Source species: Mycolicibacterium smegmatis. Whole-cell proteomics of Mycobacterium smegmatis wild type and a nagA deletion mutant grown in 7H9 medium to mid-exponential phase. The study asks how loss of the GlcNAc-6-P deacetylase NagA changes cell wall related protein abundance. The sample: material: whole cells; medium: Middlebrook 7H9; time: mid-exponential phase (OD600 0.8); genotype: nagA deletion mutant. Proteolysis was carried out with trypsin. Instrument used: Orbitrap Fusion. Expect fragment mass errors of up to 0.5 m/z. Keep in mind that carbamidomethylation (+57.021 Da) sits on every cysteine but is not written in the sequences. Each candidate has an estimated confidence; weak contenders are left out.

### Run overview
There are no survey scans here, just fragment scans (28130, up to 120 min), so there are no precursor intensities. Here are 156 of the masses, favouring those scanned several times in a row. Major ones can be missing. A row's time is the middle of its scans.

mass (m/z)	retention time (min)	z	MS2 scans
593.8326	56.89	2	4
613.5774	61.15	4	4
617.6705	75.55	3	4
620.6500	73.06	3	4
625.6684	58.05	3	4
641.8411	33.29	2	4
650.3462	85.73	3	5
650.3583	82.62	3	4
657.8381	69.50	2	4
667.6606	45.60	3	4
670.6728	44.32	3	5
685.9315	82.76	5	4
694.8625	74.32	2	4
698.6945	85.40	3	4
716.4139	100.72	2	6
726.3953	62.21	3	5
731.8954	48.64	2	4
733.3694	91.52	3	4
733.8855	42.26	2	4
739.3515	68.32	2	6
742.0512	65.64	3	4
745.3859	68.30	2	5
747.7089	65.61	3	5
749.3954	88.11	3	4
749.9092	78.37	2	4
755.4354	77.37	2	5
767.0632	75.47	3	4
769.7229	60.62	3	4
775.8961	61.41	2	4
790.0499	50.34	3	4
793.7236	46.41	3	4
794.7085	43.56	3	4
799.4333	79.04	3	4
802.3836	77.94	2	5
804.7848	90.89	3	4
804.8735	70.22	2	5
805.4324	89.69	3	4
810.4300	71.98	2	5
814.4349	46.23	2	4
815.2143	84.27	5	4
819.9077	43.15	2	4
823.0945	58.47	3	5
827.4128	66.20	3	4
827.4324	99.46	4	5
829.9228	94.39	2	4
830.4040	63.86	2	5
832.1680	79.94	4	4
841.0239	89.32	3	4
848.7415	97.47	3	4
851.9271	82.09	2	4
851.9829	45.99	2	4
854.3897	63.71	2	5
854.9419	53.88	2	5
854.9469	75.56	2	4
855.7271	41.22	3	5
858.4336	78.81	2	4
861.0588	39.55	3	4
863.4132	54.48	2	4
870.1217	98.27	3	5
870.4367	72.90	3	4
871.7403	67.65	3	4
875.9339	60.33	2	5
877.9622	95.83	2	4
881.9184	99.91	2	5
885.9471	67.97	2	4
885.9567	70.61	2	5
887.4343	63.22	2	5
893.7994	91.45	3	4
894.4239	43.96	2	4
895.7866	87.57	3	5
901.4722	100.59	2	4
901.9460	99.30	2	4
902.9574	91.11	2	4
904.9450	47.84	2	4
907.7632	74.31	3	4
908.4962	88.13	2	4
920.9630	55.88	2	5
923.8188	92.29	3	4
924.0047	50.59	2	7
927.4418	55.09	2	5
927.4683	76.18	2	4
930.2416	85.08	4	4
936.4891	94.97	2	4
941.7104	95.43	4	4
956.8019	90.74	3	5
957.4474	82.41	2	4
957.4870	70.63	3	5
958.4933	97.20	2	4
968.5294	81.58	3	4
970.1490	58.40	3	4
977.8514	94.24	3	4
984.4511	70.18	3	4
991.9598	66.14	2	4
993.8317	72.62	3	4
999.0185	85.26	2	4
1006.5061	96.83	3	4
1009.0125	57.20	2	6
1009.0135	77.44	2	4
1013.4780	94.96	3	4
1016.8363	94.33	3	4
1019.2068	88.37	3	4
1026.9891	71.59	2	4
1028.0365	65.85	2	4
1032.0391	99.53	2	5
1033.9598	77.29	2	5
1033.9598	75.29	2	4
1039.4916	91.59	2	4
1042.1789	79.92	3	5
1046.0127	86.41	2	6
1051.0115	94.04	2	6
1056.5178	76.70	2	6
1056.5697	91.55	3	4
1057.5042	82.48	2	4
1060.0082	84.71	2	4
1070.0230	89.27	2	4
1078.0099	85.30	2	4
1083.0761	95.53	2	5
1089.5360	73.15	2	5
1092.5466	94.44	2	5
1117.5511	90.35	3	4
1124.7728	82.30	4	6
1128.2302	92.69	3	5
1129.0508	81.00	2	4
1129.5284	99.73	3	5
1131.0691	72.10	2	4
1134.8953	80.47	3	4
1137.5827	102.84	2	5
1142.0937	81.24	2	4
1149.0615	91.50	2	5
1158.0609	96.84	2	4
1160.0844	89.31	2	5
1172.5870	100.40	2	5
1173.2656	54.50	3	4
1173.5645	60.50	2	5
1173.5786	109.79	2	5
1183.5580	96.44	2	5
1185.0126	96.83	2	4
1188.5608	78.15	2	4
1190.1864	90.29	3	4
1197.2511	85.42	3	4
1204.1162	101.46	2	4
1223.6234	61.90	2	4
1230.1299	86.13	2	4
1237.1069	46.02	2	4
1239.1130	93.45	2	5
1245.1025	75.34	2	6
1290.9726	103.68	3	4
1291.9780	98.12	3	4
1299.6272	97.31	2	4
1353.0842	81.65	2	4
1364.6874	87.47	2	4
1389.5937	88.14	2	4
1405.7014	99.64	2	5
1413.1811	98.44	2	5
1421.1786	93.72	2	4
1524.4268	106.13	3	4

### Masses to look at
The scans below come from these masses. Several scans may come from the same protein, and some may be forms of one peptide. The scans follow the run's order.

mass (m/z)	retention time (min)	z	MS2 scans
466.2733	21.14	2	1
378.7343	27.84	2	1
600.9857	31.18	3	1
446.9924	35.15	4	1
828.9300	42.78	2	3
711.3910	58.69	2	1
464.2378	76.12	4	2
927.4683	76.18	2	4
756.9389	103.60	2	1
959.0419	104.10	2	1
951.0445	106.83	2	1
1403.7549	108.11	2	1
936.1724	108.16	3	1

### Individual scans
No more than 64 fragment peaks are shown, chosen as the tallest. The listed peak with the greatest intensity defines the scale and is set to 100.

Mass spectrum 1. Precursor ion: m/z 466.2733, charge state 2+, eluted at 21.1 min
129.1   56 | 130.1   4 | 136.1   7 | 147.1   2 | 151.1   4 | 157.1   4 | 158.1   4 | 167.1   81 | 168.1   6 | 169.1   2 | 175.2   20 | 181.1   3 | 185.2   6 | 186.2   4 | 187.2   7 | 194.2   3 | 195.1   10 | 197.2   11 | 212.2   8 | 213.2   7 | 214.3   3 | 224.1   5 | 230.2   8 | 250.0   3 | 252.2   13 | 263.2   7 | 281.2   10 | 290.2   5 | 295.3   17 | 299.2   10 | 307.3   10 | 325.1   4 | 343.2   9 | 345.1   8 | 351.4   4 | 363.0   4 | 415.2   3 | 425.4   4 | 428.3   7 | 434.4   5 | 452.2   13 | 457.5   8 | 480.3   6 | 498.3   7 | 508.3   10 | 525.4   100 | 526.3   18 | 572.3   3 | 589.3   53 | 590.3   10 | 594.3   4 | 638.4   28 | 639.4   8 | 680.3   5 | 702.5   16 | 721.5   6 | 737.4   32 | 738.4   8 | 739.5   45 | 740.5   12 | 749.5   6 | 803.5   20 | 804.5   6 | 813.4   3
Call: KTIPM(ox)AVR
Estimated confidence: 99%
From: Luciferase-like oxidoreductase (MSMEI_3535, I7FMR4)
Fragment matches:
- y1-NH3, 158.1
- y1, 175.2
- b2-H2O, 212.2
- b2, 230.2
- y5 2+, 295.3
- b3, 343.2
- y5-NH3, 572.3
- y5, 589.3
- y5 isotope, 590.3
- y6, 702.5
- b7-H2O, 739.5
- y7, 803.5
- y7 isotope, 804.5

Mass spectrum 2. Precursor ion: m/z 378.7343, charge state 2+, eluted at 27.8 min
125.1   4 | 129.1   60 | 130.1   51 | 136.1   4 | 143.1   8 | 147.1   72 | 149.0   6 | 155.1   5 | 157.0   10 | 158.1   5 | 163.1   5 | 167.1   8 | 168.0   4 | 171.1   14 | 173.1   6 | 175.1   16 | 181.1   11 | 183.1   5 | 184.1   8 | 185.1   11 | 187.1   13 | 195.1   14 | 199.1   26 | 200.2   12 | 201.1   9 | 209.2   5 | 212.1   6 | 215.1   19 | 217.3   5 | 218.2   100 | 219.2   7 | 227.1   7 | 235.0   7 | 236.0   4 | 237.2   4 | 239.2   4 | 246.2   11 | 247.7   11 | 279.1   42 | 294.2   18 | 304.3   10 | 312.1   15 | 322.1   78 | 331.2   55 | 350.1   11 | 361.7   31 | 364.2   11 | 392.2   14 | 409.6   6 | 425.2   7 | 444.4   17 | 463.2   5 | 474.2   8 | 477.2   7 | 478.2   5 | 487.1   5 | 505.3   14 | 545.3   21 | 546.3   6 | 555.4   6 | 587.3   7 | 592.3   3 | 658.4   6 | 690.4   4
Call: NPTLLAK
Estimated confidence: 99%
From: Luciferase-like oxidoreductase (MSMEI_3535, I7FMR4)
Fragment matches:
- y1-H2O, 129.1
- y1, 147.1
- a2, 184.1
- b2-NH3, 195.1
- b2, 212.1
- y2, 218.2
- y6 2+, 322.1
- y3, 331.2
- y4, 444.4
- y5, 545.3
- y5 isotope, 546.3
- b6-H2O, 592.3

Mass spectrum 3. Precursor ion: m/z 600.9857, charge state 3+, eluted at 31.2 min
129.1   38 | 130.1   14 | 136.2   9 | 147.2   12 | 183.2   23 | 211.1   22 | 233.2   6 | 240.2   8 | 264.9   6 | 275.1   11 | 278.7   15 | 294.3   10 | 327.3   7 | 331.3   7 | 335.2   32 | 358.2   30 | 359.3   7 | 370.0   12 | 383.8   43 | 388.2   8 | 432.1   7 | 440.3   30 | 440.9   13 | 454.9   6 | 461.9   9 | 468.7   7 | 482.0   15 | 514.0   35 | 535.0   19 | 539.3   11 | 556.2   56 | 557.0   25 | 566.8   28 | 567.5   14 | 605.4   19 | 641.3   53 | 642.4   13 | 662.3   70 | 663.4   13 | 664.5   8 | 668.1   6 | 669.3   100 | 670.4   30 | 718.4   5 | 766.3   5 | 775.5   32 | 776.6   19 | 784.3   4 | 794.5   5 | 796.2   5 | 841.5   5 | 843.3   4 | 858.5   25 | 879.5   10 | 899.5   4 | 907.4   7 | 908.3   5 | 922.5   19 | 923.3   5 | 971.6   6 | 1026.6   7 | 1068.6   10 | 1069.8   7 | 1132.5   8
Call: FRDHIPLM(ox)IGGSGEKK
Estimated confidence: 99%
From: Luciferase-like oxidoreductase (MSMEI_3535, I7FMR4)
Fragment matches:
- y1-H2O, 129.1
- y1, 147.2
- y2, 275.1
- b4 2+, 278.7
- b5 2+, 335.2
- b6 2+, 383.8
- y8 2+, 388.2
- b7 2+, 440.3
- y9 2+ or y13 3+, 461.9
- b8 2+, 514.0
- b4-NH3, 539.3
- b4, 556.2
- y11 2+, 566.8
- y6, 605.4
- a5, 641.3
- y7, 662.3
- y7 isotope, 663.4
- b5, 669.3
- b5 isotope, 670.4
- b6, 766.3
- y8, 775.5
- y8 isotope, 776.6
- b7, 879.5
- y9, 922.5
- b8, 1026.6
- y11, 1132.5

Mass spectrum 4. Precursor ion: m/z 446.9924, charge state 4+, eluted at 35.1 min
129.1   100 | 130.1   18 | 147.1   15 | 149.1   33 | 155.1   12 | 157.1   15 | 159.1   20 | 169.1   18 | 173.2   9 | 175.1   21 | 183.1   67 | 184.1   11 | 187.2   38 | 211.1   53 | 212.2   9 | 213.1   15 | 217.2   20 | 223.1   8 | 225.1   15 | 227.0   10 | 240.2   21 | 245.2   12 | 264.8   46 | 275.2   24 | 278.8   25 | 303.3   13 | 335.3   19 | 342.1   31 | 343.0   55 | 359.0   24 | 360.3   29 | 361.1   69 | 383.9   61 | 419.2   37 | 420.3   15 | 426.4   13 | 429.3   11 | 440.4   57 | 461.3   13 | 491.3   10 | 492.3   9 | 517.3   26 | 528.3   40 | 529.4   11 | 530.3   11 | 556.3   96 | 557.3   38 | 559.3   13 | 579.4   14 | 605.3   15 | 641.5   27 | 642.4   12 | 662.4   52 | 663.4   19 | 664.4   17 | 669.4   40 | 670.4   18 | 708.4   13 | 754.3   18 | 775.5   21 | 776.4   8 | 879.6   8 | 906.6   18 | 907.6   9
Relative to scan 3, the neutral mass is about 15.99 Da lighter. The peaks in common include scan 3's b6 2+, b7, b7 2+, y1, y2, y6, y7 and y8. Moved by the same mass: scan 3's y9 to 906.6.
Call: FRDHIPLMIGGSGEKK
Estimated confidence: 99%
From: Luciferase-like oxidoreductase (MSMEI_3535, I7FMR4)
Fragment matches:
- y1-H2O, 129.1
- y1, 147.1
- y2, 275.2
- b4 2+, 278.8
- b5 2+, 335.3
- b6 2+, 383.9
- b3, 419.2
- b7 2+, 440.4
- y4, 461.3
- y5-H2O, 530.3
- b4, 556.3
- b4 isotope, 557.3
- y11 2+, 559.3
- y6, 605.3
- y7, 662.4
- y7 isotope, 663.4
- b5, 669.4
- b5 isotope, 670.4
- y8, 775.5
- y8 isotope, 776.4
- b7, 879.6
- y9, 906.6
- y9 isotope, 907.6

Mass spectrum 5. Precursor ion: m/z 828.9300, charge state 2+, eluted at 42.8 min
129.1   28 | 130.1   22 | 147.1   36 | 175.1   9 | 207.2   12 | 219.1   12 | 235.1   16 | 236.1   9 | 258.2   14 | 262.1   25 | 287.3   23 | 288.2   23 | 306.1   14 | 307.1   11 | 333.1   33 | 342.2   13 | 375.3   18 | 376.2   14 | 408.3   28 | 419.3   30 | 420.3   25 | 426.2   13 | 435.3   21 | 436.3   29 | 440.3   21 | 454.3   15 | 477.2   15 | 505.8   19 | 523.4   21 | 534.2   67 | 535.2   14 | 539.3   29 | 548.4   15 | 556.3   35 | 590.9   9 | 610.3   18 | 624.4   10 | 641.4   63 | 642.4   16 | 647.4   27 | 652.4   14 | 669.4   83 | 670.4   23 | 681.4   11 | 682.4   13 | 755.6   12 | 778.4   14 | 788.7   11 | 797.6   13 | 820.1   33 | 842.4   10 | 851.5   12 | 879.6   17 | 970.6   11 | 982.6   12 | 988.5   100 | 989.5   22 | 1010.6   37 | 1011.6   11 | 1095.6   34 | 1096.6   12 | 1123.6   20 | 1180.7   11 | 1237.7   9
Compared with scan 4, the neutral mass is about 128.10 Da lighter. Shared peaks include that scan's b3, b4, b5, b7 and y1. Moved by the same mass: scan 4's y4 to 333.1 (y3 here), y6 to 477.2 (y5 here), y7 to 534.2 (y6 here), y8 to 647.4 (y7 here), y9 to 778.4 (y8 here).
Call: FRDHIPLMIGGSGEK
Estimated confidence: 99%
From: Luciferase-like oxidoreductase (MSMEI_3535, I7FMR4)
Fragment matches:
- y1-H2O, 129.1
- y1, 147.1
- y2-H2O, 258.2
- y3, 333.1
- b3, 419.3
- y5, 477.2
- y6, 534.2
- y6 isotope, 535.2
- b4-NH3, 539.3
- b4, 556.3
- a5, 641.4
- y7, 647.4
- b5-NH3, 652.4
- b5, 669.4
- b5 isotope, 670.4
- y14 2+, 755.6
- y8, 778.4
- precursor-H2O 2+, 820.1
- a7, 851.5
- b7, 879.6
- y10-H2O, 970.6
- a8, 982.6
- y10, 988.5
- y10 isotope, 989.5
- b8, 1010.6
- b8 isotope, 1011.6
- a9, 1095.6
- b9, 1123.6
- b10, 1180.7
- b11, 1237.7

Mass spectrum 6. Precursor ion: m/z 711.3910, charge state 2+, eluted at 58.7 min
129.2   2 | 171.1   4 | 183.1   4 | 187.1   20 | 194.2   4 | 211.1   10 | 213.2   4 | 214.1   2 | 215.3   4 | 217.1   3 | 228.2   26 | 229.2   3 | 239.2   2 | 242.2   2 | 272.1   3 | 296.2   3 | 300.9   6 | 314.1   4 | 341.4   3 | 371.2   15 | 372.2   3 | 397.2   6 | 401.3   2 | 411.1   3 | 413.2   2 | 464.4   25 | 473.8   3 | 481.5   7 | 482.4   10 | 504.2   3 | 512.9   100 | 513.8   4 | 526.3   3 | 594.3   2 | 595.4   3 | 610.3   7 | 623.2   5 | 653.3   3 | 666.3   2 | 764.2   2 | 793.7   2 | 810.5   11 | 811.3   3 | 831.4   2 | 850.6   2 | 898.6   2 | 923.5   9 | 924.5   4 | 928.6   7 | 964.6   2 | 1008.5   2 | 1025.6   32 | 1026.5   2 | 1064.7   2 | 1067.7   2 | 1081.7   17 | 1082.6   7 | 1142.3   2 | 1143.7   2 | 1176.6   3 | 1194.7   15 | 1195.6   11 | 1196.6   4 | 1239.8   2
Call: VQLGTLVTGNTYR
Estimated confidence: 99%
From: Luciferase-like oxidoreductase (MSMEI_3535, I7FMR4)
Fragment matches:
- b2-NH3, 211.1
- b2, 228.2
- b3, 341.4
- b5-NH3, 482.4
- y9 2+, 512.9
- b6-NH3, 595.4
- y5, 610.3
- y7, 810.5
- y7 isotope, 811.3
- y8, 923.5
- y8 isotope, 924.5
- b11-NH3, 1067.7
- y10, 1081.7
- y10 isotope, 1082.6
- y11-H2O, 1176.6
- y11, 1194.7
- y11 isotope, 1195.6

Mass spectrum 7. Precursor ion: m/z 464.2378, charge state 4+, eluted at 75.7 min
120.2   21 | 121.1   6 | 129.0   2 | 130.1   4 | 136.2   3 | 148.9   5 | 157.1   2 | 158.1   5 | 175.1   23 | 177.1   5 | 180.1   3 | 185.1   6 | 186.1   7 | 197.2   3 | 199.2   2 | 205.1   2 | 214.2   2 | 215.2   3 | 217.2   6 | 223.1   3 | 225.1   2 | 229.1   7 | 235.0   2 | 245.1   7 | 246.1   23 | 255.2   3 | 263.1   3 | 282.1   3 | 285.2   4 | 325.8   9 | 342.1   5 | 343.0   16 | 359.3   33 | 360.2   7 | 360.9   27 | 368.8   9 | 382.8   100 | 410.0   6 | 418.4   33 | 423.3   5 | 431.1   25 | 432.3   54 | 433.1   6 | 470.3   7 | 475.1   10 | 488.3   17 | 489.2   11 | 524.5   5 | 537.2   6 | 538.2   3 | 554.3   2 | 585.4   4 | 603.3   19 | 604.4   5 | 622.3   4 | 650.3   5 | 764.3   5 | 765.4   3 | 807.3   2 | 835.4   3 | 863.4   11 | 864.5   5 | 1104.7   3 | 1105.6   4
Call: HFDHLNVIAGFDELAR
Estimated confidence: 99%
From: Luciferase-like oxidoreductase (MSMEI_3535, I7FMR4)
Fragment matches:
- immonium F, 120.2
- y1-H2O, 157.1
- y1-NH3, 158.1
- y1, 175.1
- y3 2+, 180.1
- y2-NH3, 229.1
- y2, 246.1
- b2, 285.2
- b5 2+, 325.8
- y3, 359.3
- y3 isotope, 360.2
- b10 3+, 368.8
- b6 2+, 382.8
- b7 2+, 432.3
- y4-H2O, 470.3
- y4, 488.3
- b9 2+, 524.5
- b4, 537.2
- b4 isotope, 538.2
- y5-H2O, 585.4
- y5, 603.3
- y5 isotope, 604.4
- a5, 622.3
- b5, 650.3
- b6, 764.3
- b6 isotope, 765.4
- y7, 807.3
- a7, 835.4
- b7, 863.4
- b7 isotope, 864.5

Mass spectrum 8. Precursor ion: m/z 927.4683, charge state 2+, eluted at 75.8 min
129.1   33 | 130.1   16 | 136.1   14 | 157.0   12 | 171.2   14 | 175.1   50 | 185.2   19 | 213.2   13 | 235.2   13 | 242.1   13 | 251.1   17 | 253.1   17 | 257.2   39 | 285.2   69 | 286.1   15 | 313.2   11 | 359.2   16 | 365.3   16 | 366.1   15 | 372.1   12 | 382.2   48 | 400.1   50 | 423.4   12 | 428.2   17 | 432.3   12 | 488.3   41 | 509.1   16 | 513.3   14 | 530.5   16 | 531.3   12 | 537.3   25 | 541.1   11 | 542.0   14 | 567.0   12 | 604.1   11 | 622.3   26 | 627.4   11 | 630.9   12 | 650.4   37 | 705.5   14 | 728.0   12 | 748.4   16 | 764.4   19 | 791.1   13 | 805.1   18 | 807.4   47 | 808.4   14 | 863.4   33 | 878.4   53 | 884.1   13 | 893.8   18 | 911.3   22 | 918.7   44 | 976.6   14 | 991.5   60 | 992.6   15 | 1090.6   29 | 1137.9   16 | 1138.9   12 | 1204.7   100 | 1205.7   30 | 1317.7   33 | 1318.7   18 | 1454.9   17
The same neutral mass as scan 7, at another charge and at about the same time. Shared peaks include that scan's b4, b5, b6, b7, y1, y3, y4 and y7.
Call: HFDHLNVIAGFDELAR
Estimated confidence: 99%
From: Luciferase-like oxidoreductase (MSMEI_3535, I7FMR4)
Fragment matches:
- y1, 175.1
- a2, 257.2
- b2, 285.2
- y3, 359.2
- a3, 372.1
- b3-H2O, 382.2
- b3, 400.1
- y4, 488.3
- b4, 537.3
- a5, 622.3
- b5, 650.4
- y13 2+, 728.0
- b13 2+, 748.4
- b6, 764.4
- b14 2+, 805.1
- y7, 807.4
- y7 isotope, 808.4
- b7, 863.4
- y8, 878.4
- precursor-H2O 2+, 918.7
- b8, 976.6
- y9, 991.5
- y9 isotope, 992.6
- y10, 1090.6
- y11, 1204.7
- y11 isotope, 1205.7
- y12, 1317.7
- y12 isotope, 1318.7
- y13, 1454.9

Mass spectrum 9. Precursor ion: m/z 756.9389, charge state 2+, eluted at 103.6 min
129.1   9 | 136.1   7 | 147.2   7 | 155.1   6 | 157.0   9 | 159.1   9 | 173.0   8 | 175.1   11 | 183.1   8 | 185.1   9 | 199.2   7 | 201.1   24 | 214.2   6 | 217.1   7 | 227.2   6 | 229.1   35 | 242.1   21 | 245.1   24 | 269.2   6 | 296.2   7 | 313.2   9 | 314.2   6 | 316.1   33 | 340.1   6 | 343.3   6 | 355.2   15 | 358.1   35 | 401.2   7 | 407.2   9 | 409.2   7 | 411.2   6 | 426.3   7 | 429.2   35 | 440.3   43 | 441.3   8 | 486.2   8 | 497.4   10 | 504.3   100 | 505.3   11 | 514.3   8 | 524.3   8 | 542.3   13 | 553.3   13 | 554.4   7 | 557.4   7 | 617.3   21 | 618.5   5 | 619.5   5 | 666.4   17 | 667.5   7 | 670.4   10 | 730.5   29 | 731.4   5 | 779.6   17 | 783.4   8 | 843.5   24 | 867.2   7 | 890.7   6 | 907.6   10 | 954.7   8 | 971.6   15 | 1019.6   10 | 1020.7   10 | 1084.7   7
Call: LDEALQIILPM(ox)LK
Estimated confidence: 99%
From: Luciferase-like oxidoreductase (MSMEI_3535, I7FMR4)
Fragment matches:
- y1-H2O, 129.1
- y1, 147.2
- a2, 201.1
- b2, 229.1
- y2-H2O, 242.1
- b3-H2O, 340.1
- b3, 358.1
- a4, 401.2
- y3, 407.2
- b4-H2O, 411.2
- b4, 429.2
- y4, 504.3
- y4 isotope, 505.3
- a5, 514.3
- b5-H2O, 524.3
- b5, 542.3
- y5, 617.3
- y5 isotope, 618.5
- b6, 670.4
- y6, 730.5
- y6 isotope, 731.4
- b7, 783.4
- y7, 843.5
- y8, 971.6
- y9, 1084.7

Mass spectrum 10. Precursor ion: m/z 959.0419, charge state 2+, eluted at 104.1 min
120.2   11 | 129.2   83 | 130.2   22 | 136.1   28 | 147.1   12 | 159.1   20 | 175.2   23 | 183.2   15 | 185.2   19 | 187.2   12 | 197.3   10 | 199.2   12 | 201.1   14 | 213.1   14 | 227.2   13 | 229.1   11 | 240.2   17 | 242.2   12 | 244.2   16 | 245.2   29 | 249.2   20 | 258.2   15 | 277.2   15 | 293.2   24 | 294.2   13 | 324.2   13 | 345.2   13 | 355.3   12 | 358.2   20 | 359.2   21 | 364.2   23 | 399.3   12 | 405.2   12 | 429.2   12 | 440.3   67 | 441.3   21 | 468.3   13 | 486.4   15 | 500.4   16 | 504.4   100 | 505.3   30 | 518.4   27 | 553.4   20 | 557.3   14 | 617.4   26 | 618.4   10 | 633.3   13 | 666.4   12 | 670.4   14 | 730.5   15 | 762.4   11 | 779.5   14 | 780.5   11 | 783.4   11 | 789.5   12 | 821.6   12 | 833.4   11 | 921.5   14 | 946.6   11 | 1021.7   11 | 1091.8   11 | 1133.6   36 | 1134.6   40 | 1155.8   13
Against scan 9, this peptide measures about 404.21 Da heavier. Recurring here: that scan's y1, y4, y5 and y6. Moved by the same mass: that scan's b2 to 633.3 (b5 here), b3 to 762.4 (b6 here), b4 to 833.4 (b7 here), b5 to 946.6 (b8 here).
Call: FEKLDEALQIILPM(ox)LK
Estimated confidence: 99%
From: Luciferase-like oxidoreductase (MSMEI_3535, I7FMR4)
Fragment matches:
- y1-H2O, 129.2
- y1, 147.1
- y2-H2O, 242.2
- a2, 249.2
- b2, 277.2
- b3, 405.2
- y4-H2O or y8 2+, 486.4
- b4-H2O, 500.4
- y4, 504.4
- y4 isotope, 505.3
- b4, 518.4
- y5, 617.4
- y5 isotope, 618.4
- b5, 633.3
- y6, 730.5
- b6, 762.4
- b7, 833.4
- b8, 946.6
- y10, 1155.8

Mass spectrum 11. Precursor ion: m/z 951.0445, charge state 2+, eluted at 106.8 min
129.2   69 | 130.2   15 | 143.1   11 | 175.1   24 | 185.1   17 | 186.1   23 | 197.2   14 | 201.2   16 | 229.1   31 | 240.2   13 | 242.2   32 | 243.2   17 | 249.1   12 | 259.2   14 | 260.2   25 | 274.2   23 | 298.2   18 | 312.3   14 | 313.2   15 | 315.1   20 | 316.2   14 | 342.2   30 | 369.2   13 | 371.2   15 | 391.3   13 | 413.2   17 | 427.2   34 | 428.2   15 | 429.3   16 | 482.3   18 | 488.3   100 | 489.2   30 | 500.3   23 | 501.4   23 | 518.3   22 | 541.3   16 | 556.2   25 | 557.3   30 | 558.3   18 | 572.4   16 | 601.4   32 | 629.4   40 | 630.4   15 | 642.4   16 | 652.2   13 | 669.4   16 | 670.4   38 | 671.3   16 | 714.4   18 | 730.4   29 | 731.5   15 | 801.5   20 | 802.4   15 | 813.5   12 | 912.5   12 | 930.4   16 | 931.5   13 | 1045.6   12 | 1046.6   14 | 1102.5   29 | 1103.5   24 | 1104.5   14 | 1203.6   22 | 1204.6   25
Relative to scan 10, this peptide measures about 15.99 Da lighter. Shared peaks include scan 10's b4. Moved by the same mass: that scan's y4 to 488.3, y5 to 601.4, y6 to 714.4.
Call: FEKLDEALQIILPMLK
Estimated confidence: 90%
From: Luciferase-like oxidoreductase (MSMEI_3535, I7FMR4)
Fragment matches:
- y1-H2O, 129.2
- y2-H2O, 242.2
- a2, 249.1
- b2-H2O, 259.2
- y2, 260.2
- y3, 391.3
- y4, 488.3
- y4 isotope, 489.2
- b4-H2O, 500.3
- b4, 518.3
- y5, 601.4
- y6, 714.4

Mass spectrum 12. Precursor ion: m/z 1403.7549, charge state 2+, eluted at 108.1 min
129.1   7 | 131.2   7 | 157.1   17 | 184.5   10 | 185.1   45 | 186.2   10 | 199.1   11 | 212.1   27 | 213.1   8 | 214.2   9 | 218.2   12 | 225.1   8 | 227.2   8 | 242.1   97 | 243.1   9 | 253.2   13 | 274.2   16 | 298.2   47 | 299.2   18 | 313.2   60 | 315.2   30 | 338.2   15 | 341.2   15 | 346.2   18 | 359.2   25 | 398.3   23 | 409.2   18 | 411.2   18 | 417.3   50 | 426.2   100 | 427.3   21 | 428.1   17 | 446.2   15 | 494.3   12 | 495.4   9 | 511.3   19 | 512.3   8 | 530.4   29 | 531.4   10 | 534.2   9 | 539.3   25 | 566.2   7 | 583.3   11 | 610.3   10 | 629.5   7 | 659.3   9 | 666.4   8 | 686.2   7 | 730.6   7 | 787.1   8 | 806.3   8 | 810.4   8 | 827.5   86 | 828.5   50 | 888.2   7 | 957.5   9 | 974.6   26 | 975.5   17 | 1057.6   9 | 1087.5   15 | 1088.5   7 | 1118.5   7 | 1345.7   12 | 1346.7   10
Call: LALQIPNFSYGTGVEELFPTVIAQAK
Estimated confidence: 99%
From: Luciferase-like oxidoreductase (MSMEI_3535, I7FMR4)
Fragment matches:
- y1-H2O, 129.1
- a2, 157.1
- b2, 185.1
- y2, 218.2
- b3, 298.2
- y3, 346.2
- a4, 398.3
- b4-NH3, 409.2
- y4, 417.3
- b4, 426.2
- b4 isotope, 427.3
- a5, 511.3
- y5, 530.4
- y5 isotope, 531.4
- b5, 539.3
- y6, 629.5
- y7, 730.6
- y8-NH3, 810.4
- y8, 827.5
- y8 isotope, 828.5
- y9-NH3, 957.5
- y9, 974.6
- y9 isotope, 975.5
- y10, 1087.5
- y10 isotope, 1088.5
- y12 or b13-NH3, 1345.7

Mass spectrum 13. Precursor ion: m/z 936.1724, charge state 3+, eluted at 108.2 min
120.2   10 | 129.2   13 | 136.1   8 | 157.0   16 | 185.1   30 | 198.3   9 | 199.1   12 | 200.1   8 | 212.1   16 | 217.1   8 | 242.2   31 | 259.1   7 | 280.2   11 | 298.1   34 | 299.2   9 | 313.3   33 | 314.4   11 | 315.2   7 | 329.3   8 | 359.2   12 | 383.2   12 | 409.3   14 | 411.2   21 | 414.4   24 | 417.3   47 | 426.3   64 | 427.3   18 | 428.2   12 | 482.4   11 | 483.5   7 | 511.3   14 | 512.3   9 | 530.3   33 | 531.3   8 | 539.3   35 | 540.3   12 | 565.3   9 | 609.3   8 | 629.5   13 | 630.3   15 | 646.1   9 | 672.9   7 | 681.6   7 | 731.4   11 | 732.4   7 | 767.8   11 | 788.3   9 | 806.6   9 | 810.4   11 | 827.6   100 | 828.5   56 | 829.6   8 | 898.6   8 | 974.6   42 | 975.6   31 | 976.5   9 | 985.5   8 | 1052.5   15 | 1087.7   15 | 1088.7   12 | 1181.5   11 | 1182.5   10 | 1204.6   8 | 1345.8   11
Same neutral mass as scan 12, at another charge and at about the same time. Recurring here: scan 12's b4, b5, y4, y5, y6, y8, y9 and y10.
Call: LALQIPNFSYGTGVEELFPTVIAQAK
Estimated confidence: 99%
From: Luciferase-like oxidoreductase (MSMEI_3535, I7FMR4)
Fragment matches:
- immonium F, 120.2
- y1-H2O, 129.2
- immonium Y, 136.1
- b2, 185.1
- b3-H2O, 280.2
- b3, 298.1
- y3-NH3, 329.3
- b4-NH3, 409.3
- y8 2+, 414.4
- y4, 417.3
- b4, 426.3
- b4 isotope, 427.3
- a5, 511.3
- y5, 530.3
- y5 isotope, 531.3
- b5, 539.3
- b5 isotope, 540.3
- y6, 629.5
- b13-H2O 2+, 672.9
- b14 2+, 731.4
- y8, 827.6
- y8 isotope, 828.5
- y9, 974.6
- y9 isotope, 975.6
- y10, 1087.7
- y10 isotope, 1088.7
- b11, 1204.6
- y12, 1345.8

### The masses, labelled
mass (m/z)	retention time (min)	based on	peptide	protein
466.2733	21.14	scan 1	KTIPM(ox)AVR	Luciferase-like oxidoreductase (I7FMR4)
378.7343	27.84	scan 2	NPTLLAK	Luciferase-like oxidoreductase (I7FMR4)
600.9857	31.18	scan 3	FRDHIPLM(ox)IGGSGEKK	Luciferase-like oxidoreductase (I7FMR4)
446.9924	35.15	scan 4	FRDHIPLMIGGSGEKK	Luciferase-like oxidoreductase (I7FMR4)
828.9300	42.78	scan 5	FRDHIPLMIGGSGEK	Luciferase-like oxidoreductase (I7FMR4)
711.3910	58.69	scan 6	VQLGTLVTGNTYR	Luciferase-like oxidoreductase (I7FMR4)
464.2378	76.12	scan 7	HFDHLNVIAGFDELAR	Luciferase-like oxidoreductase (I7FMR4)
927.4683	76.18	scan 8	HFDHLNVIAGFDELAR	Luciferase-like oxidoreductase (I7FMR4)
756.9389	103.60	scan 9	LDEALQIILPM(ox)LK	Luciferase-like oxidoreductase (I7FMR4)
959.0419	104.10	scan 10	FEKLDEALQIILPM(ox)LK	Luciferase-like oxidoreductase (I7FMR4)
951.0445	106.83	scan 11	FEKLDEALQIILPMLK	Luciferase-like oxidoreductase (I7FMR4)
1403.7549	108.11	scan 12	LALQIPNFSYGTGVEELFPTVIAQAK	Luciferase-like oxidoreductase (I7FMR4)
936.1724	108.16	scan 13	LALQIPNFSYGTGVEELFPTVIAQAK	Luciferase-like oxidoreductase (I7FMR4)

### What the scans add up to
- Scans 1, 2, 3, 4, 5, 6, 7, 8, 9, 10, 11, 12 and 13: 9 peptides of Luciferase-like oxidoreductase (MSMEI_3535, I7FMR4). These scans cover residues 5-30, 76-95, 135-150 and 172-210 of its 309 residues.